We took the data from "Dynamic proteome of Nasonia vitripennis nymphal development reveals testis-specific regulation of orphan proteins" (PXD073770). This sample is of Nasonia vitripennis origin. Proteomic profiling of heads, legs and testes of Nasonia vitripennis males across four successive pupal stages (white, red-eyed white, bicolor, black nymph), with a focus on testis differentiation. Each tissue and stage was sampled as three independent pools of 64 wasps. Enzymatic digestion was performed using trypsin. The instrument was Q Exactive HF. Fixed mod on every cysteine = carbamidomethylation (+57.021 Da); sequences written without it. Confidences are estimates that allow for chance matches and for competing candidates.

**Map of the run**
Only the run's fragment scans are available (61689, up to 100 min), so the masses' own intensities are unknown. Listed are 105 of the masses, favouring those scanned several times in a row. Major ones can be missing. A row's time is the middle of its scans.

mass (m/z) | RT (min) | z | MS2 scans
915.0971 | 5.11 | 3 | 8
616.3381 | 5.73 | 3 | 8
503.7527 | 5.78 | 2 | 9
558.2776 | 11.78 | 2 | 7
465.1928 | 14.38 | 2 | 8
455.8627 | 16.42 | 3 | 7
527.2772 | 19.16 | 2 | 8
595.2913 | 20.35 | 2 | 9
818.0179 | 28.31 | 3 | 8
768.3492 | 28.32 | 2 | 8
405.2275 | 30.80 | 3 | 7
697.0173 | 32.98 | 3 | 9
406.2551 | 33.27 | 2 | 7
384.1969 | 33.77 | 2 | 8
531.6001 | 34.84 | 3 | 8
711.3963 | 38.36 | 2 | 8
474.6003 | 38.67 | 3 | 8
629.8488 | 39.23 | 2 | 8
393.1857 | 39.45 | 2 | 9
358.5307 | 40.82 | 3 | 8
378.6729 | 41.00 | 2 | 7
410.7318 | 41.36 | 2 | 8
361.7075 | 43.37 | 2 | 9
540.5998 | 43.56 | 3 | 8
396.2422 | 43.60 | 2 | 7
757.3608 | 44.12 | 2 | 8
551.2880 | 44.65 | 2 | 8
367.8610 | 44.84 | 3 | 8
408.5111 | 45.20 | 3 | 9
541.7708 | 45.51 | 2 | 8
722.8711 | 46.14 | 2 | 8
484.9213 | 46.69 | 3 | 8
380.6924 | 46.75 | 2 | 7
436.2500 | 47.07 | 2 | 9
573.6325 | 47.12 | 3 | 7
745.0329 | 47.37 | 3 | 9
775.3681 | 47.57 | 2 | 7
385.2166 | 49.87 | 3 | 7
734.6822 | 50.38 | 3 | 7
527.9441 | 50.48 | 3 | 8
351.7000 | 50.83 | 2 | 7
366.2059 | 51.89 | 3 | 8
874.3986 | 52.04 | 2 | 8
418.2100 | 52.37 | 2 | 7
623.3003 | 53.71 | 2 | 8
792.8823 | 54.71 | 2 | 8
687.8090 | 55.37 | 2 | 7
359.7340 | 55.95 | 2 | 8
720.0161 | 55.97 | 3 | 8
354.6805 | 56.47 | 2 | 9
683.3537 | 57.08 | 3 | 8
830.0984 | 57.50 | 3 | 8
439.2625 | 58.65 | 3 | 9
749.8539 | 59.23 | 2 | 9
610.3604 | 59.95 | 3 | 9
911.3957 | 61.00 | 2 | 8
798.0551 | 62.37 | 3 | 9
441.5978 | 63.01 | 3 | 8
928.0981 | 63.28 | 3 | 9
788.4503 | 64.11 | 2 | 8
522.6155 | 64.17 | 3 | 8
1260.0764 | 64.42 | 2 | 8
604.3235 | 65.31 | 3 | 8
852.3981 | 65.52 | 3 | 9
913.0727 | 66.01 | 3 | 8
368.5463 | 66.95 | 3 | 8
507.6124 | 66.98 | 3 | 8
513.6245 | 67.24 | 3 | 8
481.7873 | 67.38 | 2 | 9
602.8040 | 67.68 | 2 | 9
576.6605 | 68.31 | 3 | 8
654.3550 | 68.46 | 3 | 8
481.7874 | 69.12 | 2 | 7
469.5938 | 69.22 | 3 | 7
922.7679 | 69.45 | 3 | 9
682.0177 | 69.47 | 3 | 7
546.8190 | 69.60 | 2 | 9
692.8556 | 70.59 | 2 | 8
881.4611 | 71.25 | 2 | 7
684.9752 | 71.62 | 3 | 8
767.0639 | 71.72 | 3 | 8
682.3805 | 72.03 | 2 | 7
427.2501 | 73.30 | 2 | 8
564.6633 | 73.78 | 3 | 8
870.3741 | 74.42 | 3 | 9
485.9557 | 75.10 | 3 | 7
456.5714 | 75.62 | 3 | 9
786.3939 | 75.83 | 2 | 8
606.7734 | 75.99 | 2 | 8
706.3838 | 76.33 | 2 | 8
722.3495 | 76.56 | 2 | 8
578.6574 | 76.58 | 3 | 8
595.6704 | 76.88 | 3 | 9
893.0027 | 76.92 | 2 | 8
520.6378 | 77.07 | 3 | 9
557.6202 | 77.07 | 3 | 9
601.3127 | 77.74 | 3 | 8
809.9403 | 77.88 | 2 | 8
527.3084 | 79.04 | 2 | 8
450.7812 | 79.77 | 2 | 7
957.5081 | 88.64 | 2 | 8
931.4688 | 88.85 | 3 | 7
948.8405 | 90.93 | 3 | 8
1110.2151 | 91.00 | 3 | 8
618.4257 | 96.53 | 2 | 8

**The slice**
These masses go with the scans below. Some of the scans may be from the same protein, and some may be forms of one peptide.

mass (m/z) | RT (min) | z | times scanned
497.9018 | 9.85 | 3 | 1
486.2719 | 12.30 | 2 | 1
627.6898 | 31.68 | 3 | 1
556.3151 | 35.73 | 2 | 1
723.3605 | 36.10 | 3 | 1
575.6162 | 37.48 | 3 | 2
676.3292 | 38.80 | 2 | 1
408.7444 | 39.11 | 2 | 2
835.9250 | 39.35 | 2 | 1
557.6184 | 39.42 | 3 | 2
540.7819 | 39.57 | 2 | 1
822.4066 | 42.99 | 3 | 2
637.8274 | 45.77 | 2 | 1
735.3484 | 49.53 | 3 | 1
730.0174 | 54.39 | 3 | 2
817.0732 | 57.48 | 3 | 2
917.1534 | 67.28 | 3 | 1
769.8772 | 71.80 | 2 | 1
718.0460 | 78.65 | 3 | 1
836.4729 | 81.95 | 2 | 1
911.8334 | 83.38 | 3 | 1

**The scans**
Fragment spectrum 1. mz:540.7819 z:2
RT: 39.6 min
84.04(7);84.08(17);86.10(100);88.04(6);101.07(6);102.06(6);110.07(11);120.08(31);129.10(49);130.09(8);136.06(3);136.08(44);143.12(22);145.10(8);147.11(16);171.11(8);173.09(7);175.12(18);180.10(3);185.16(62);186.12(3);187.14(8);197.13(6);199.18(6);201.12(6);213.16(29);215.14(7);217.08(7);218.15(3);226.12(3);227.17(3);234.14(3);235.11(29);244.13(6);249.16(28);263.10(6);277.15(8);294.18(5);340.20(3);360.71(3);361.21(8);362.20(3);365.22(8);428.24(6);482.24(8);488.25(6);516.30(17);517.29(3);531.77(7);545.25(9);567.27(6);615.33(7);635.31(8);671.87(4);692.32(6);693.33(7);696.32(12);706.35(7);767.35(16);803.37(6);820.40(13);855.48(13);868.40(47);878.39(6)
Annotated peaks: immonium L/I at 86.10 | a(2) at 185.16 | y(1)-H2O at 129.10 | y(8) at 868.40 | immonium F at 120.08 | b(2) at 213.16 | immonium K-NH3 at 84.08 | y(7) at 767.35 | y(1) at 147.11 | y(6) at 696.32 | int LT-CO at 187.14 | y(1)-NH3 at 130.09 | int TA-CO at 145.10 | y(9)-H2O++ at 482.24 | y(3) at 365.22 | y(2)-NH3 at 277.15 | int TA at 173.09 | int ES at 217.08 | int LT at 215.14 | parent-H2O++ at 531.77 | immonium E-H2O at 84.04 | y(5) at 567.27 | int LT-H2O at 197.13 | immonium D at 88.04 | immonium E at 102.06 | y(2) at 294.18
Putative peptide: VLTAESDAFK (confidence 99%)
Protein: Electron transfer flavoprotein subunit alpha (A0A7M7ISG8)
Another precursor seems to contribute: DFNACLTNK, 2+, precursor 541.75. Ions: b(2) at 263.10 | y(3) at 362.20 | y(5) at 635.31 | y(6) at 706.35 | y(7) at 820.40

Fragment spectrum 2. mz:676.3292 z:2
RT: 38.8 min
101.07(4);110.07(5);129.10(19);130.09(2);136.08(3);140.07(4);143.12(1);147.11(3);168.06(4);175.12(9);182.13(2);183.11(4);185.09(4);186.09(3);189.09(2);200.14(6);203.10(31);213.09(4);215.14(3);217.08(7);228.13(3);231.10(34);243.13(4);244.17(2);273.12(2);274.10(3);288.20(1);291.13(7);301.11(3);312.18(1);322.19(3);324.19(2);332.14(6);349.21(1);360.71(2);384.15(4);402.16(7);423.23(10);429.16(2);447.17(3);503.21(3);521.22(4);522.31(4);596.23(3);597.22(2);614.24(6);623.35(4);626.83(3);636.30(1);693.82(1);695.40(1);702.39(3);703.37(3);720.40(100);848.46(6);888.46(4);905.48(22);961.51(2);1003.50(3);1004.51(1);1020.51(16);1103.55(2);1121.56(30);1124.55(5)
Annotated peaks: y(6) at 720.40 | b(2) at 231.10 | a(2) at 203.10 | y(10) at 1121.56 | y(8) at 905.48 | y(9) at 1020.51 | y(3) at 423.23 | y(1) at 175.12 | int TD at 217.08 | int TDGQ at 402.16 | y(7) at 848.46 | b(6)-H2O at 614.24 | b(3) at 332.14 | y(5) at 623.35 | immonium Q at 101.07 | b(2)-H2O at 213.09 | y(4) at 522.31 | y(8)-NH3 at 888.46 | y(2) at 322.19 | y(6)-H2O at 702.39 | b(4) at 447.17 | int GQ at 186.09 | int TDG at 274.10 | int DGQ at 301.11 | b(4)-H2O at 429.16 | y(10)-H2O at 1103.55 | y(6)++ at 360.71 | int TD-CO at 189.09
Putative peptide: TETDGQPTVTFR (confidence 99%)
Protein: Caspase-1 (100115867, A0A7M7GET5)

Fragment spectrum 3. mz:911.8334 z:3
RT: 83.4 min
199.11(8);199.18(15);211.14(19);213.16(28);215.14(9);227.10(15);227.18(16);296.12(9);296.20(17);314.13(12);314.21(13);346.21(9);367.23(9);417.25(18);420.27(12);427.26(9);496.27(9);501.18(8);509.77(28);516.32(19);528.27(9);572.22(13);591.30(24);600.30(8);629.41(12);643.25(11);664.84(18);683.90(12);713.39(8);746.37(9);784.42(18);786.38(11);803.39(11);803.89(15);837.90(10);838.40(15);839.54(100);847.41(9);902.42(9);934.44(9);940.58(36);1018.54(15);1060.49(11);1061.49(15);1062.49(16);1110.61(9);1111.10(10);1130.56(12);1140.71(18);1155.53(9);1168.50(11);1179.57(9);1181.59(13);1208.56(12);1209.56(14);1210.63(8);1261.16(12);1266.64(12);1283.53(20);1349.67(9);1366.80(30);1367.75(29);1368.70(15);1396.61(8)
Annotated peaks: y(8) at 839.54 | y(9) at 940.58 | y(13) at 1366.80 | b(2) at 213.16 | y(5) at 516.32 | int PL at 211.14 | y(4) at 417.25 | y(11) at 1140.71 | b(3)-H2O at 296.20 | int LI at 227.18 | int LI-CO at 199.18 | int PE at 227.10 | b(3) at 314.21 | y(13)++ at 683.90 | y(8)++ at 420.27 | int PES at 314.13 | y(24)++ at 1261.16 | y(6) at 629.41 | b(12) at 1266.64 | y(21)++ at 1110.61 | int PES-H2O at 296.12 | b(4)-H2O at 367.23 | b(5)-H2O at 496.27 | int PESLT at 528.27 | y(3) at 346.21 | b(13)-H2O at 1349.67 | int LT at 215.14 | int TP at 199.11 | y(23)++ at 1210.63
Putative peptide: VLTAESDAFKGFTPESLTPLIVAAQK (confidence 90%)
Protein: Electron transfer flavoprotein subunit alpha (A0A7M7ISG8)

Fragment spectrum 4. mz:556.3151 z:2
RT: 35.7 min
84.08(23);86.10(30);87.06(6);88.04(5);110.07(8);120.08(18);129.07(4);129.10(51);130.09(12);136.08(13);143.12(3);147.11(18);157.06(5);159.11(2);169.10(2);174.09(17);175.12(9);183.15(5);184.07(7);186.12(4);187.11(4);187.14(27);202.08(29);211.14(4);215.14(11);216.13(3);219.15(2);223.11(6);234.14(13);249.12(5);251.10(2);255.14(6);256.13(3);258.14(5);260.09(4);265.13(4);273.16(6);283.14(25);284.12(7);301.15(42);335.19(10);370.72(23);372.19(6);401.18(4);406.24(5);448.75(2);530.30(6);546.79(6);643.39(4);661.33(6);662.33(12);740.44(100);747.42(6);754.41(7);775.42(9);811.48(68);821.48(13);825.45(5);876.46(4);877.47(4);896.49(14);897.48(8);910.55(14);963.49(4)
Annotated peaks: y(6) at 740.44 | y(7) at 811.48 | b(3) at 301.15 | immonium L/I at 86.10 | b(2) at 202.08 | b(3)-H2O at 283.14 | y(6)++ at 370.72 | a(2) at 174.09 | y(8) at 910.55 | y(1) at 175.12 | b(2)-H2O at 184.07 | b(4) at 372.19 | a(1) at 87.06 | a(3) at 273.16 | y(4) at 530.30 | int PI-CO at 183.15 | int SVA at 258.14 | y(7)++ at 406.24 | y(5) at 643.39 | int SV at 187.11 | int PI at 211.14 | int SV-CO at 159.11 | int AP at 169.10
Putative peptide: NSVAPINQIR (confidence 99%)
Protein: Caspase-1 (100115867, A0A7M7GET5)

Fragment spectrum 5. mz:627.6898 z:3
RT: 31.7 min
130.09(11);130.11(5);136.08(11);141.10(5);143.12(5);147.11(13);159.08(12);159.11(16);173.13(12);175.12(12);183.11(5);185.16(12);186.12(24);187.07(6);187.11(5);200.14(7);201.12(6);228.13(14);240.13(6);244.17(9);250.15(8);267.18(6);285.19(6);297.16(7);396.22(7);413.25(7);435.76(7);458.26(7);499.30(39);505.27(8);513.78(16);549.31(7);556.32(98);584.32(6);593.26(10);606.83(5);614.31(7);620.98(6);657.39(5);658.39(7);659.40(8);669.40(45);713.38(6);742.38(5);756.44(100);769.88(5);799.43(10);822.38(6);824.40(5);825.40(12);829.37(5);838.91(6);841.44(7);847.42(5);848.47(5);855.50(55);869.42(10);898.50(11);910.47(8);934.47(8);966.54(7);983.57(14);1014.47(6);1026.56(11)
Annotated peaks: y(7) at 756.44 | y(5) at 556.32 | y(8) at 855.50 | y(6) at 669.40 | y(4) at 499.30 | b(2) at 186.12 | b(9)++ at 513.78 | int VS-CO at 159.11 | int VQ at 228.13 | y(9) at 983.57 | y(1) at 175.12 | int SL-CO at 173.13 | b(8) at 898.50 | b(9) at 1026.56 | b(7) at 799.43 | y(4)++ at 250.15 | b(9)-NH3++ at 505.27 | int VQ-CO at 200.14 | b(4) at 413.25 | b(4)-NH3 at 396.22 | y(9)-NH3 at 966.54 | b(3) at 285.19 | b(3)-H2O at 267.18 | int SL at 201.12 | int VS at 187.11 | y(15)++ at 848.47 | b(11)++ at 606.83 | int SL-H2O at 183.11
Putative peptide: GKVQKEEVQVSLGPQVR (confidence 99%)
Protein: 40S ribosomal protein S14 (100118332, A0A7M7G7M3)

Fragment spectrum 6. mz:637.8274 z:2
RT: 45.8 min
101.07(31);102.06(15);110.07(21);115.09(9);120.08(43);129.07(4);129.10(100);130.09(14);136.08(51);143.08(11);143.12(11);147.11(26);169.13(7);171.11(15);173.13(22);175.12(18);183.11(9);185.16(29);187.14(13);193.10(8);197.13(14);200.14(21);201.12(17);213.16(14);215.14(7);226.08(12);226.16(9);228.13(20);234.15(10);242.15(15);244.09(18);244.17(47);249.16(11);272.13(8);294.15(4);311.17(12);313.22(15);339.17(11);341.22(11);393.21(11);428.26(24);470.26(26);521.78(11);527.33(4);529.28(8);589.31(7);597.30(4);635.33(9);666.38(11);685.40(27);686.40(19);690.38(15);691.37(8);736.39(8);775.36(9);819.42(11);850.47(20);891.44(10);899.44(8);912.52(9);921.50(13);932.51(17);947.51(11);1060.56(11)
Annotated peaks: no assignments
Putative peptide: no confident match

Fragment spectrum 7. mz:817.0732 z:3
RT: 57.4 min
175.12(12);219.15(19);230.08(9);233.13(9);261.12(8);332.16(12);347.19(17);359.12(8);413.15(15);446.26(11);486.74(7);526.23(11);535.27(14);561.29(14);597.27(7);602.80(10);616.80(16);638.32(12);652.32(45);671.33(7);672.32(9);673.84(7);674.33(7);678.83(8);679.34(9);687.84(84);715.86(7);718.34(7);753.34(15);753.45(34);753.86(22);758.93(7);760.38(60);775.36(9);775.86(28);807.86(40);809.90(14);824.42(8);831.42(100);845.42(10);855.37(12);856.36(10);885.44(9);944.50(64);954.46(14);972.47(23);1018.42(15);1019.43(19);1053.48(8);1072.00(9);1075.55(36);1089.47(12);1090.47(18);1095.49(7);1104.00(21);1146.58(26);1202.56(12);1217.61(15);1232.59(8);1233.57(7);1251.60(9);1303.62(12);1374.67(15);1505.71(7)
Annotated peaks: y(8) at 831.42 | b(13)++ at 687.84 | y(9) at 944.50 | y(7) at 760.38 | b(12)++ at 652.32 | y(10) at 1075.55 | y(11) at 1146.58 | b(9) at 972.47 | y(3) at 347.19 | b(11)++ at 616.80 | b(13) at 1374.67 | y(12) at 1217.61 | b(15)++ at 809.90 | b(9)-H2O at 954.46 | y(5) at 561.29 | b(10)++ at 535.27 | int PYA at 332.16 | b(12) at 1303.62 | y(4) at 446.26 | b(16)++ at 845.42 | b(13)-H2O++ isotope at 679.34 | y(6)-NH3 at 672.32 | int PY-CO at 233.13 | b(8) at 885.44 | int PY at 261.12 | b(13)-H2O++ at 678.83 | b(11) at 1232.59 | b(14) at 1505.71 | b(9)++ at 486.74
Putative peptide: VKADRDEASPYAAMLAAQDVAEK (confidence 99%)
Protein: 40S ribosomal protein S14 (100118332, A0A7M7G7M3)

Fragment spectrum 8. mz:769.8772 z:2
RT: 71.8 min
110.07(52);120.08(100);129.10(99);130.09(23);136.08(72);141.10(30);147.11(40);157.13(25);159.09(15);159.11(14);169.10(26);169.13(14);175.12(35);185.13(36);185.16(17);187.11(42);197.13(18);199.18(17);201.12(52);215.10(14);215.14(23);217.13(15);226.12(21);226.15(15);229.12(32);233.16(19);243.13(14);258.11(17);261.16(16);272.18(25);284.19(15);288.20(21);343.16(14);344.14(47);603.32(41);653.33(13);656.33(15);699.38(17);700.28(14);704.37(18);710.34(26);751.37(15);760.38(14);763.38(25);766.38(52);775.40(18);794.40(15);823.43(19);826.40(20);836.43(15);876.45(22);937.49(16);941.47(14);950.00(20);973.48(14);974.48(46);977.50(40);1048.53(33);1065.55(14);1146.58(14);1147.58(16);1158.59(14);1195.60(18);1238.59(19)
Annotated peaks: immonium F at 120.08 | y(1)-H2O at 129.10 | a(2) at 201.12 | b(3) at 344.14 | y(5) at 603.32 | y(9) at 977.50 | y(1) at 147.11 | y(10) at 1048.53 | b(2) at 229.12 | y(1)-NH3 at 130.09 | y(8) at 876.45 | y(7) at 775.40 | y(11) at 1195.60 | y(6) at 704.37
Putative peptide: DLDFATTATPVEMK (confidence 99%)
Protein: Uncharacterized protein (A0A7M7GCZ2)
Another precursor seems to contribute: DVQEELLNYANTK, 2+, precursor 768.88. Ions: b(2) at 215.10 | b(3) at 343.16 | y(6) at 710.34 | y(7) at 823.43 | y(9) at 1065.55

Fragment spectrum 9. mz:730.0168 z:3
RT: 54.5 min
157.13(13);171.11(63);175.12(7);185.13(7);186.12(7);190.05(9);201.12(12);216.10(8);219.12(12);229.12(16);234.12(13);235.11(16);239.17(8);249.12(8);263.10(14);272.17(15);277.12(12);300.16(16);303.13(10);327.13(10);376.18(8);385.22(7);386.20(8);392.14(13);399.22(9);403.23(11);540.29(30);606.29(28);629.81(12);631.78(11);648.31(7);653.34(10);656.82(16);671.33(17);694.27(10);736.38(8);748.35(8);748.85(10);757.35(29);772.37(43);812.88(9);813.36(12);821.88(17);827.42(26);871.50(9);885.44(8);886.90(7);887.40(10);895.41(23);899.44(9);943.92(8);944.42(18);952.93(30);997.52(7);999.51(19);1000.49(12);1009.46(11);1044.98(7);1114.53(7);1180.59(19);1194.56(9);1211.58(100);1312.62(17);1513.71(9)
Annotated peaks: y(10) at 1211.58 | b(2) at 171.11 | y(6) at 772.37 | y(4) at 540.29 | y(16)++ at 952.93 | y(13)++ at 757.35 | y(10)++ at 606.29 | y(15)++ at 895.41 | y(8) at 999.51 | y(16)-NH3++ at 944.42 | y(5) at 671.33 | y(14)++ at 821.88 | y(11) at 1312.62 | int DF-CO at 235.11 | int AID at 300.16 | int ID at 229.12 | y(11)++ at 656.82 | int DF at 263.10 | int DFE at 392.14 | int AI-CO at 157.13 | int FE at 277.12 | int ID-CO at 201.12 | y(14)-NH3++ at 813.36 | y(3) at 403.23 | y(17)++ at 1009.46 | y(15)-NH3++ isotope at 887.40 | int PDN at 327.13 | y(13)-NH3++ at 748.85 | y(10)-NH3 at 1194.56 | b(4) at 399.22 | y(14)-H2O++ at 812.88 | y(13) at 1513.71 | int IDF at 376.18 | int NT at 216.10 | y(16)-H2O++ at 943.92 | int FE-CO at 249.12 | y(3)-NH3 at 386.20 | y(13)-H2O++ at 748.35 | y(9) at 1114.53 | y(3)-H2O at 385.22 | y(11)-NH3++ at 648.31 | y(15)-NH3++ at 886.90 | y(18)++ at 1044.98 | int AI at 185.13
Putative peptide: VAIDFESNTPDNITMHQQK (confidence 99%)
Protein: Caspase-1 (100115867, A0A7M7GET5)

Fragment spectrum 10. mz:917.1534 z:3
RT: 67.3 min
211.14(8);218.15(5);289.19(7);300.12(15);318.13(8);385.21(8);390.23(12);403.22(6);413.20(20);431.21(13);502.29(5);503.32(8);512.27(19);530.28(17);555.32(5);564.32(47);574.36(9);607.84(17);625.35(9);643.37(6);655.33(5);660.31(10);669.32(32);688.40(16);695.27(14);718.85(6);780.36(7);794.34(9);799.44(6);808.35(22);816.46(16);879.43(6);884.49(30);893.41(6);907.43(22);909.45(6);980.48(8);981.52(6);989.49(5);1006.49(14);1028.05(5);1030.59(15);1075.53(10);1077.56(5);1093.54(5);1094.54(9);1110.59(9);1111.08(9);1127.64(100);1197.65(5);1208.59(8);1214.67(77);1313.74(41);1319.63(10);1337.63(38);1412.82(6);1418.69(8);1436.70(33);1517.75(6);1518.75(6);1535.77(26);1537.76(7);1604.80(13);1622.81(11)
Annotated peaks: y(11) at 1127.64 | y(12) at 1214.67 | y(11)++ at 564.32 | y(13) at 1313.74 | b(12) at 1337.63 | b(13) at 1436.70 | b(12)++ at 669.32 | b(14) at 1535.77 | b(4)-H2O at 413.20 | b(5)-H2O at 512.27 | b(5) at 530.28 | y(12)++ at 607.84 | y(8) at 816.46 | y(7) at 688.40 | b(3)-H2O at 300.12 | y(10) at 1030.59 | b(15)-H2O at 1604.80 | b(4) at 431.21 | y(4) at 390.23 | b(15) at 1622.81 | b(12)-H2O at 1319.63 | b(12)-H2O++ at 660.31 | y(6) at 574.36 | y(21)++ at 1110.59 | b(10) at 1094.54 | b(6)-H2O at 625.35 | b(3) at 318.13 | b(13)-H2O at 1418.69 | b(11) at 1208.59 | y(5) at 503.32 | int PI at 211.14 | y(3) at 289.19 | b(14)-NH3 at 1518.75 | y(14) at 1412.82 | a(4) at 403.22 | b(13)++ at 718.85 | b(6) at 643.37 | b(14)-H2O at 1517.75 | a(5) at 502.29 | y(2) at 218.15 | y(11)-H2O++ at 555.32 | y(12)-NH3 at 1197.65
Putative peptide: ESTLVIAEHNNEVVSPITQNALTAAK (confidence 99%)
Protein: Electron transfer flavoprotein subunit alpha (A0A7M7ISG8)

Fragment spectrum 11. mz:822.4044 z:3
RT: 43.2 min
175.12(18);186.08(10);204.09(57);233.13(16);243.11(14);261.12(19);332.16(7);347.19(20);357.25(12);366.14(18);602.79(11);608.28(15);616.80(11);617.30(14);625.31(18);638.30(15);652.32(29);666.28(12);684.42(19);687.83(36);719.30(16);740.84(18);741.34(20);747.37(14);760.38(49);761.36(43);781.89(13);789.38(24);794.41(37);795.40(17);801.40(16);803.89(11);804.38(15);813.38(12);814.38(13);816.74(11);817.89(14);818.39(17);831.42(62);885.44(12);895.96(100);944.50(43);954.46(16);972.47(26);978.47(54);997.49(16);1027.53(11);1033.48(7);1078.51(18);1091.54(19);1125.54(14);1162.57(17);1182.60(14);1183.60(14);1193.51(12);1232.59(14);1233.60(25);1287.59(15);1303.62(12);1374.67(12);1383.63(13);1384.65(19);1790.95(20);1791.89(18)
Compared with scan 7, the neutral mass is about 15.99 Da heavier. Shared peaks include that scan's b(12), b(12)++, b(13), b(13)++, y(3), y(7), y(8) and y(9). Shifted by that mass, divided by the ion's charge: scan 7's b(15)++ to 817.89, y(10) to 1091.54, y(11) to 1162.57, y(12) to 1233.60.
Annotated peaks: y(8) at 831.42 | y(7) at 760.38 | b(14)++ at 761.36 | y(9) at 944.50 | b(13)++ at 687.83 | b(12)++ at 652.32 | b(9) at 972.47 | y(12) at 1233.60 | y(22)+++ at 789.38 | y(3) at 347.19 | y(10) at 1091.54 | y(11) at 1162.57 | b(15)++ isotope at 818.39 | b(9)-H2O at 954.46 | b(11)-NH3++ at 608.28 | b(11) at 1232.59 | b(15)++ at 817.89 | y(14)++ at 747.37 | y(12)++ at 617.30 | y(15)-H2O++ at 781.89 | b(12) at 1303.62 | b(13) at 1374.67 | b(8) at 885.44 | b(11)++ at 616.80 | y(10)-CH4SO at 1027.53 | parent-NH3+++ at 816.74 | int PYA at 332.16
Putative peptide: VKADRDEASPYAAM[+15.9949]LAAQDVAEK (confidence 90%)
Protein: 40S ribosomal protein S14 (100118332, A0A7M7G7M3)
Another precursor seems to contribute: YPSGNFPSSVGSTTDK, 2+, precursor 822.38. Ions: b(2) at 261.12 | b(6) at 666.28 | y(10) at 978.47 | y(11) at 1125.54 | y(14) at 1383.63

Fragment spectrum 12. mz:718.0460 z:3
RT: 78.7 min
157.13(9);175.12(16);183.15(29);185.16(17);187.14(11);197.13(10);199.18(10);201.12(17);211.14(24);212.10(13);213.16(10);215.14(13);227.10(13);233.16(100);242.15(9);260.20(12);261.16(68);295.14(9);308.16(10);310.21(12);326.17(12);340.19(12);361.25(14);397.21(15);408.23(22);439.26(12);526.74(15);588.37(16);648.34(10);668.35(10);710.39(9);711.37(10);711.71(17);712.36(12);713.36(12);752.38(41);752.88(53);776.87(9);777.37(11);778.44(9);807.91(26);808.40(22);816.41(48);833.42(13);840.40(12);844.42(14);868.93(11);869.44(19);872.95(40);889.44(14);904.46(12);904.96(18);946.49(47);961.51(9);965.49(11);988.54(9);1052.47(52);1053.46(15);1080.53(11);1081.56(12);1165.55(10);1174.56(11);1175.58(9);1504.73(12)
Annotated peaks: a(2) at 233.16 | b(2) at 261.16 | y(14)++ isotope at 752.88 | y(15)++ at 816.41 | y(17)++ at 946.49 | y(14)++ at 752.38 | y(16)++ at 872.95 | b(3) at 408.23 | y(6) at 588.37 | y(3) at 361.25 | y(2) at 260.20
Putative peptide: LFFIQACQGDRLDGGITLK (confidence 90%)
Protein: Caspase-1 (100115867, A0A7M7GET5)

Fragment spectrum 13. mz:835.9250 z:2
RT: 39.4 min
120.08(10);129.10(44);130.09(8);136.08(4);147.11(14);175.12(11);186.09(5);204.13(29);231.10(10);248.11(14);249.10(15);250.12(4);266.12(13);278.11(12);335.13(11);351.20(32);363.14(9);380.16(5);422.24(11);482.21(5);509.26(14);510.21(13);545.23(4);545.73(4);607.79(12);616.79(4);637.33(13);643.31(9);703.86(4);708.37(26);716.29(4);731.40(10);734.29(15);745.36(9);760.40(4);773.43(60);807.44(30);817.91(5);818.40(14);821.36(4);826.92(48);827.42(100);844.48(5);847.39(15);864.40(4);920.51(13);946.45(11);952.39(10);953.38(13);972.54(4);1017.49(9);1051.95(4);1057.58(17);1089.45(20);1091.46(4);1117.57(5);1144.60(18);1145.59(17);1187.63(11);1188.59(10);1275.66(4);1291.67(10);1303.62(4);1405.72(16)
Annotated peaks: parent-NH3++ at 827.42 | parent-H2O++ at 826.92 | y(1)-H2O at 129.10 | y(3) at 351.20 | y(9) at 807.44 | y(2) at 204.13 | y(8) at 708.37 | y(12) at 1144.60 | y(11) at 1057.58 | y(14) at 1405.72 | b(6)-NH3 at 734.29 | b(2)-NH3 at 249.10 | b(7)-NH3 at 847.39 | y(1) at 147.11 | b(2)-H2O at 248.11 | y(5) at 509.26 | b(4)-NH3 at 510.21 | b(2) at 266.12 | y(7) at 637.33 | y(10) at 920.51 | b(8)-NH3 at 946.45 | y(4) at 422.24 | immonium F at 120.08 | y(13) at 1291.67 | b(3)-NH3 at 363.14 | b(9)-NH3 at 1017.49 | y(1)-NH3 at 130.09 | b(3) at 380.16 | b(12)-NH3++ at 616.79 | b(13)-NH3 at 1303.62 | b(7) at 864.40
Putative peptide: QHNFSHIVAGASAFGK (confidence 99%)
Protein: Electron transfer flavoprotein subunit alpha (A0A7M7ISG8)

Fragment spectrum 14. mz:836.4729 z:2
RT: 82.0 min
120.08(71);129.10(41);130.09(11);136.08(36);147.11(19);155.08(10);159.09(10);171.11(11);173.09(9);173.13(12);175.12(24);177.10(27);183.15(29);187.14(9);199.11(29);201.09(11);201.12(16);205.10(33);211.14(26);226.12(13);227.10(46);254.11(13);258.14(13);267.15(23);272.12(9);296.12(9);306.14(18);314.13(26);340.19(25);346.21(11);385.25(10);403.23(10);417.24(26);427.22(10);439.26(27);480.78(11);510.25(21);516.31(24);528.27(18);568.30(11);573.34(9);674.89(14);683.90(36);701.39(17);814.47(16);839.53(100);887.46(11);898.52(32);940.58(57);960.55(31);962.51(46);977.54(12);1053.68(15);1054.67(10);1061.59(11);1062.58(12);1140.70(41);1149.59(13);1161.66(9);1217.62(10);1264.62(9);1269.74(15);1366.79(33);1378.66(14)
Compared with scan 3, this peptide measures about 1061.55 Da lighter. Recurring here: scan 3's y(3), y(4), y(5), y(8), y(9), y(11), y(13) and y(13)++. Moved by the same mass: that scan's b(12) to 205.10 (b(2) here).
Annotated peaks: y(8) at 839.53 | immonium F at 120.08 | y(9) at 940.58 | int PE at 227.10 | y(1)-H2O at 129.10 | y(11) at 1140.70 | y(13)++ at 683.90 | y(13) at 1366.79 | b(2) at 205.10 | int TP at 199.11 | int PL-CO at 183.15 | a(2) at 177.10 | y(4) at 417.24 | int PES at 314.13 | int PL at 211.14 | y(5) at 516.31 | y(1) at 147.11 | b(3) at 306.14 | int PESLT at 528.27 | int SL at 201.12 | y(12) at 1269.74 | y(13)-H2O++ at 674.89 | y(2)-NH3 at 258.14 | int SL-CO at 173.13 | int VA at 171.11 | y(3) at 346.21 | y(1)-NH3 at 130.09 | int PESL at 427.22 | int PES-H2O at 296.12
Putative peptide: GFTPESLTPLIVAAQK (confidence 99%)
Protein: Electron transfer flavoprotein subunit alpha (A0A7M7ISG8)

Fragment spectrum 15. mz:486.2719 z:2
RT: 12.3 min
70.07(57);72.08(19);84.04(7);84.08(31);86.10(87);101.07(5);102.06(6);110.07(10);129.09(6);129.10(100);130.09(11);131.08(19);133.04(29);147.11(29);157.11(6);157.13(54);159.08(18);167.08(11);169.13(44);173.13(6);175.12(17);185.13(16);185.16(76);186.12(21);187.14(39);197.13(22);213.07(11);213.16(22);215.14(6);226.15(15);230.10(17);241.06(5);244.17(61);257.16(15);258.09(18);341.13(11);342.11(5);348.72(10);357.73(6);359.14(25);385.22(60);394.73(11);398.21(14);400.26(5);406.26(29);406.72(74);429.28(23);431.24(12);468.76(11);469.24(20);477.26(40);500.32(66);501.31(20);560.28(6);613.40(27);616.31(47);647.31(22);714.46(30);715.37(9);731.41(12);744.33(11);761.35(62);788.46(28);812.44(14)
Annotated peaks: y(1)-H2O at 129.10 | immonium L/I at 86.10 | y(5) at 500.32 | y(2) at 244.17 | immonium P at 70.07 | parent-H2O++ at 477.26 | immonium K-NH3 at 84.08 | y(7) at 714.46 | a(1) at 133.04 | y(8)++ at 406.26 | y(1) at 147.11 | y(6) at 613.40 | b(3) at 359.14 | y(4) at 429.28 | b(2) at 258.09 | a(2) at 230.10 | y(2)-H2O at 226.15 | int AGK at 257.16 | b(3)-H2O at 341.13 | y(1)-NH3 at 130.09 | y(7)-H2O++ at 348.72 | y(7)++ at 357.73
Putative peptide: CPTLAGKPK (confidence 99%)
Protein: Caspase-1 (100115867, A0A7M7GET5)

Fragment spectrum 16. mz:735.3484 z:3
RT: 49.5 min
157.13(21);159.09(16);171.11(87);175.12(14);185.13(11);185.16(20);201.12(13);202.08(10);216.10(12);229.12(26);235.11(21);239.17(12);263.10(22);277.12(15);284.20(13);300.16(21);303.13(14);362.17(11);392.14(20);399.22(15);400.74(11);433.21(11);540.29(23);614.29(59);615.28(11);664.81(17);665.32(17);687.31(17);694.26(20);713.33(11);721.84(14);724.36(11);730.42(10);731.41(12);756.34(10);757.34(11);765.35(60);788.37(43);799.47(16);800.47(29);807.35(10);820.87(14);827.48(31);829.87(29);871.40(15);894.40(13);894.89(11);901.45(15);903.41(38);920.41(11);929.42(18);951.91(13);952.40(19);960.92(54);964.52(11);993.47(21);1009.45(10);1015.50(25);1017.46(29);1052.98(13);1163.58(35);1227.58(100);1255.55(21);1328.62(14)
Against scan 9, the neutral mass is about 15.99 Da heavier. The peaks in common include that scan's b(2), b(4) and y(4). Shifted by that mass, divided by the ion's charge: that scan's y(5) to 687.31, y(6) to 788.37, y(8) to 1015.50, y(10) to 1227.58, y(10)++ to 614.29.
Annotated peaks: y(10) at 1227.58 | b(2) at 171.11 | y(13)++ at 765.35 | y(10)++ at 614.29 | y(16)++ at 960.92 | y(6) at 788.37 | y(15)++ at 903.41 | y(10)-CH4SO at 1163.58 | y(14)++ at 829.87 | y(17)++ at 1017.46 | int ID at 229.12 | y(8) at 1015.50 | y(4) at 540.29 | int DF at 263.10 | int AI-CO at 157.13 | int DF-CO at 235.11 | int AID at 300.16 | int DFE at 392.14 | y(16)-NH3++ at 952.40 | y(11)++ isotope at 665.32 | y(11)++ at 664.81 | y(5) at 687.31 | int FE at 277.12 | b(4) at 399.22 | y(15)-CH4SO++ at 871.40 | y(7) at 901.45 | y(12)++ at 721.84 | y(11) at 1328.62 | y(14)-H2O++ at 820.87 | int SNT at 303.13 | y(18)++ at 1052.98 | b(3) at 284.20 | int ID-CO at 201.12 | y(15)-H2O++ at 894.40 | y(16)-H2O++ at 951.91 | int NT at 216.10 | y(15)-NH3++ at 894.89 | int AI at 185.13 | int SN at 202.08 | y(13)-H2O++ at 756.34
Putative peptide: VAIDFESNTPDNITM[+15.9949]HQQK (confidence 99%)
Protein: Caspase-1 (100115867, A0A7M7GET5)

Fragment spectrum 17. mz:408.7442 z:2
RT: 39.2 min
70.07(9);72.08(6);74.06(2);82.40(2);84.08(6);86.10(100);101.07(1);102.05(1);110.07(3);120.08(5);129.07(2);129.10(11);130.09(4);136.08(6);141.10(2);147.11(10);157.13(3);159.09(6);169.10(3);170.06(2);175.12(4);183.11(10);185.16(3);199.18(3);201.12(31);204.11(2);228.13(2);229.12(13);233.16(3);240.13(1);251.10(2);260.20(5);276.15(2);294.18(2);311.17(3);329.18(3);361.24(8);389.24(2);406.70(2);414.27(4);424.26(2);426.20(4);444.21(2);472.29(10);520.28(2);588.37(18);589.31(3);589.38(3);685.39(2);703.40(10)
Against scan 12, this peptide measures about 1335.64 Da lighter. Recurring here: scan 12's y(2), y(3) and y(6).
Annotated peaks: immonium L/I at 86.10 | a(2) at 201.12 | y(6) at 588.37 | b(2) at 229.12 | y(1)-H2O at 129.10 | y(7) at 703.40 | y(1) at 147.11 | y(3) at 361.24 | immonium K-NH3 at 84.08 | y(2) at 260.20 | y(1)-NH3 at 130.09 | int GGIT at 329.18 | immonium T at 74.06 | y(7)-H2O at 685.39 | int GGI at 228.13
Putative peptide: LDGGITLK (confidence 99%)
Protein: Caspase-1 (100115867, A0A7M7GET5)

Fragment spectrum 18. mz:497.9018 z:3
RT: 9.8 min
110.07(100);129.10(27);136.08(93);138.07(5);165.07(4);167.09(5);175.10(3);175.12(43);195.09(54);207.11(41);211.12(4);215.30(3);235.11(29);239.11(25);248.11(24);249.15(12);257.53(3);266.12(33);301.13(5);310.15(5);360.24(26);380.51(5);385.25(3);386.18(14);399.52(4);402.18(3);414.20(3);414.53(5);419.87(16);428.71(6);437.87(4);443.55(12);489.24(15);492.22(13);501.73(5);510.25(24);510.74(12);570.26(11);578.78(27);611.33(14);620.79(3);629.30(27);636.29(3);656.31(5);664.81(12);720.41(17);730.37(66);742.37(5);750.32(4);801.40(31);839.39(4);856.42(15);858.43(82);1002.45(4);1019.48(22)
Annotated peaks: immonium H at 110.07 | immonium Y at 136.08 | y(1) at 175.12 | a(2) at 207.11 | b(2) at 235.11 | y(10)++ at 629.30 | y(9)++ at 578.78 | y(3) at 360.24 | int TH at 239.11 | y(8)++ at 510.25 | y(8) at 1019.48 | y(10)+++ at 419.87 | y(7) at 856.42 | y(5) at 611.33 | y(9)+++ at 386.18 | parent-NH3+++ at 492.22 | y(11)++ at 664.81 | y(11)+++ at 443.55 | y(4)++ at 249.15 | y(9)-NH3++ at 570.26 | y(7)++ at 428.71 | y(6) at 742.37 | y(8)-NH3++ at 501.73 | y(11)-NH3++ at 656.31 | int HY at 301.13 | int ATH at 310.15 | y(7)-NH3 at 839.39 | b(6) at 750.32 | int TH-CO at 211.12 | y(8)-NH3 at 1002.45 | y(10)-NH3++ at 620.79 | int THY at 402.18
Putative peptide: YATHYNMNHGKR (confidence 99%)
Protein: Caspase-1 (100115867, A0A7M7GET5)
Another precursor seems to contribute: HGAPEETVR, 2+, precursor 498.25. Ions: b(2) at 195.09 | b(3) at 266.12 | y(6) at 730.37 | y(7) at 801.40 | y(8) at 858.43

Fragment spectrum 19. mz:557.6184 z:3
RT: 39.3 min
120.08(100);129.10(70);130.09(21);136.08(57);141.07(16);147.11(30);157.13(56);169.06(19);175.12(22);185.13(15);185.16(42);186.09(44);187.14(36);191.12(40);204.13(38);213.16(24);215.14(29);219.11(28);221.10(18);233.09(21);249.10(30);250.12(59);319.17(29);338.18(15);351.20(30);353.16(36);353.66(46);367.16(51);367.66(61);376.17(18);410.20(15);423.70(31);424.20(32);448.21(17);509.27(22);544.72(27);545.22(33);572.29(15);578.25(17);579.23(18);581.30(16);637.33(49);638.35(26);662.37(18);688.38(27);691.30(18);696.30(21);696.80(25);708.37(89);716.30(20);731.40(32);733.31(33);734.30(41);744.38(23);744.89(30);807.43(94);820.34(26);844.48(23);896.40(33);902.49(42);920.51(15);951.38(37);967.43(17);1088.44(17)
The same neutral mass as scan 13, in a different charge state and at about the same time. Recurring here: that scan's y(1), y(2), y(3), y(5), y(7), y(8), y(9) and y(10).
Annotated peaks: immonium F at 120.08 | y(9) at 807.43 | y(8) at 708.37 | y(1)-H2O at 129.10 | b(6)-NH3++ at 367.66 | b(6)-H2O++ at 367.16 | y(7) at 637.33 | int IV-CO at 185.16 | b(6)-NH3 at 734.30 | int AF-CO at 191.12 | y(2) at 204.13 | b(6)-H2O at 733.31 | b(7)-NH3++ at 424.20 | b(7)-H2O++ at 423.70 | b(2)-NH3 at 249.10 | y(1) at 147.11 | y(3) at 351.20 | y(7)++ at 319.17 | int AF at 219.11 | int IV at 213.16 | y(5) at 509.27 | y(1)-NH3 at 130.09 | b(6)++ at 376.17 | int SHI at 338.18 | y(10) at 920.51
Putative peptide: QHNFSHIVAGASAFGK (confidence 99%)
Protein: Electron transfer flavoprotein subunit alpha (A0A7M7ISG8)
Another precursor seems to contribute: NYGFVHMENEESGR, 3+, precursor 556.91. Ions: y(1) at 175.12 | y(4) at 448.21 | y(6) at 691.30 | y(7) at 820.34 | y(8) at 951.38 | y(9) at 1088.44

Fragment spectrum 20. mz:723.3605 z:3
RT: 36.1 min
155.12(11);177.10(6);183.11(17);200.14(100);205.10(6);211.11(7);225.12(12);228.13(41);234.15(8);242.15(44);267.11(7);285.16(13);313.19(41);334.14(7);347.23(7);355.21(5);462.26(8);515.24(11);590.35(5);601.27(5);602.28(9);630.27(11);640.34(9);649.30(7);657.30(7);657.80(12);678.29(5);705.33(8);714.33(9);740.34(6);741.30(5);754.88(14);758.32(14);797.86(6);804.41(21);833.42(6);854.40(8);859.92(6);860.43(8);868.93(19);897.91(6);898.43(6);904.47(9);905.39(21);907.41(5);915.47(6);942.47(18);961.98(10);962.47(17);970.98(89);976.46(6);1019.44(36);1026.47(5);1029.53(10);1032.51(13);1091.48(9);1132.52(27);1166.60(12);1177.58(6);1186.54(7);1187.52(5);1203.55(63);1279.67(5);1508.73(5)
Annotated peaks: a(2) at 200.14 | y(17)++ at 970.98 | b(2) at 228.13 | y(14)++ at 804.41 | y(15)++ at 868.93 | y(16)++ at 942.47 | y(17)-NH3++ at 962.47 | y(13)++ at 754.88 | b(3) at 285.16 | y(10) at 1166.60 | y(17)-H2O++ at 961.98 | y(9) at 1029.53 | y(11)++ at 640.34 | y(4) at 462.26 | y(2) at 234.15 | y(15)-NH3++ at 860.43 | y(3) at 347.23 | b(2)-NH3 at 211.11 | int GFE at 334.14 | int GF-CO at 177.10 | y(15)-H2O++ at 859.92 | int GF at 205.10 | y(13) at 1508.73 | y(11) at 1279.67 | y(6)-H2O++ at 355.21 | y(5) at 590.35
Putative peptide: NLGFEVNDLHNSTHKDISK (confidence 99%)
Protein: Caspase-1 (100115867, A0A7M7GET5)

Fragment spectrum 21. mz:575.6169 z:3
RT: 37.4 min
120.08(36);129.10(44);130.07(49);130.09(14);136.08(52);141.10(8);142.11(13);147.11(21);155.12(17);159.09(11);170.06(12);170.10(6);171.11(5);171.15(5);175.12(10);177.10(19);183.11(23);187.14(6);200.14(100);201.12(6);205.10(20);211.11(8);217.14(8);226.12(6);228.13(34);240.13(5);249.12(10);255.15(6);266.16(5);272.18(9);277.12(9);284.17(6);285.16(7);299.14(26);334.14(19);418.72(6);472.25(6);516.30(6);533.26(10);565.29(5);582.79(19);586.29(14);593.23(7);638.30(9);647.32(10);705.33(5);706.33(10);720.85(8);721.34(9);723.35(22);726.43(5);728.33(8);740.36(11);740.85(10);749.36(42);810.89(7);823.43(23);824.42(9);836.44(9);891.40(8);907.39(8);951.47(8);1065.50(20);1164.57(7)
Relative to scan 20, the neutral mass is about 443.23 Da lighter. Shared peaks include scan 20's b(2) and b(3). Moved by the same mass, divided by the ion's charge: scan 20's y(5) to 147.11 (y(1) here), y(9) to 586.29 (y(5) here), y(10) to 723.35 (y(6) here), y(11) to 836.44 (y(7) here), y(11)++ to 418.72 (y(7)++ here).
Annotated peaks: a(2) at 200.14 | y(1)-H2O at 129.10 | y(13)++ at 749.36 | immonium F at 120.08 | b(2) at 228.13 | y(6) at 723.35 | y(1) at 147.11 | int GF at 205.10 | y(9) at 1065.50 | int GF-CO at 177.10 | y(10)++ at 582.79 | int GFE at 334.14 | y(1)-NH3 at 130.09 | y(5) at 586.29 | y(13)-H2O++ at 740.36 | int FE-CO at 249.12 | y(13)-NH3++ at 740.85 | y(11)++ at 647.32 | y(6)-NH3 at 706.33 | y(9)++ at 533.26 | y(7) at 836.44 | y(11)-H2O++ at 638.30 | b(13)++ at 721.34 | int FE at 277.12 | y(12)++ at 720.85 | y(8) at 951.47 | b(2)-NH3 at 211.11 | y(10) at 1164.57 | b(3) at 285.16 | y(2) at 284.17 | y(7)++ at 418.72 | y(4) at 472.25 | y(6)-H2O at 705.33 | int LG at 171.11 | y(2)-H2O at 266.16
Putative peptide: NLGFEVNDLHNSTHK (confidence 99%)
Protein: Caspase-1 (100115867, A0A7M7GET5)

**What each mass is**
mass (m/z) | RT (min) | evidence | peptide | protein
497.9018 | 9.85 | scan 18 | YATHYNMNHGKR | Caspase-1 (A0A7M7GET5)
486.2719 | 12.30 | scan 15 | CPTLAGKPK | Caspase-1 (A0A7M7GET5)
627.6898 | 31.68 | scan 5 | GKVQKEEVQVSLGPQVR | 40S ribosomal protein S14 (A0A7M7G7M3)
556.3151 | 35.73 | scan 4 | NSVAPINQIR | Caspase-1 (A0A7M7GET5)
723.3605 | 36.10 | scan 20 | NLGFEVNDLHNSTHKDISK | Caspase-1 (A0A7M7GET5)
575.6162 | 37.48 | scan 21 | NLGFEVNDLHNSTHK | Caspase-1 (A0A7M7GET5)
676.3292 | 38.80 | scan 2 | TETDGQPTVTFR | Caspase-1 (A0A7M7GET5)
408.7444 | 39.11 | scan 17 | LDGGITLK | Caspase-1 (A0A7M7GET5)
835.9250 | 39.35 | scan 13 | QHNFSHIVAGASAFGK | Electron transfer flavoprotein subunit alpha (A0A7M7ISG8)
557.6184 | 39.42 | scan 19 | QHNFSHIVAGASAFGK | Electron transfer flavoprotein subunit alpha (A0A7M7ISG8)
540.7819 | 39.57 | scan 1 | VLTAESDAFK | Electron transfer flavoprotein subunit alpha (A0A7M7ISG8)
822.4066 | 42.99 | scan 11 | VKADRDEASPYAAM[+15.9949]LAAQDVAEK | 40S ribosomal protein S14 (A0A7M7G7M3)
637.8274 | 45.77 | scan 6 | unknown | -
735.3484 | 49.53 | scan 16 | VAIDFESNTPDNITM[+15.9949]HQQK | Caspase-1 (A0A7M7GET5)
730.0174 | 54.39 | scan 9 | VAIDFESNTPDNITMHQQK | Caspase-1 (A0A7M7GET5)
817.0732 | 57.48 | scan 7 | VKADRDEASPYAAMLAAQDVAEK | 40S ribosomal protein S14 (A0A7M7G7M3)
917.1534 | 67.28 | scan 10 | ESTLVIAEHNNEVVSPITQNALTAAK | Electron transfer flavoprotein subunit alpha (A0A7M7ISG8)
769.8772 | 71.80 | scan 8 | DLDFATTATPVEMK | Uncharacterized protein (A0A7M7GCZ2)
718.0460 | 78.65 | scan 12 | LFFIQACQGDRLDGGITLK | Caspase-1 (A0A7M7GET5)
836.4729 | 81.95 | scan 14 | GFTPESLTPLIVAAQK | Electron transfer flavoprotein subunit alpha (A0A7M7ISG8)
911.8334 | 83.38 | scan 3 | VLTAESDAFKGFTPESLTPLIVAAQK | Electron transfer flavoprotein subunit alpha (A0A7M7ISG8)

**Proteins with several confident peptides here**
- Scans 1, 3, 10, 13, 14 and 19: 5 peptides of Electron transfer flavoprotein subunit alpha (A0A7M7ISG8). These scans cover residues 23-48 and 79-120 of its 334 residues.
- Scans 2, 4, 9, 12, 15, 16, 17, 18, 20 and 21: 9 peptides of Caspase-1 (100115867, A0A7M7GET5). These scans cover residues 15-24, 31-42, 77-95, 145-172, 175-186 and 243-261 of its 284 residues.
- Scans 5, 7 and 11: 2 peptides of 40S ribosomal protein S14 (100118332, A0A7M7G7M3). These scans cover residues 6-22 and 62-84 of its 151 residues.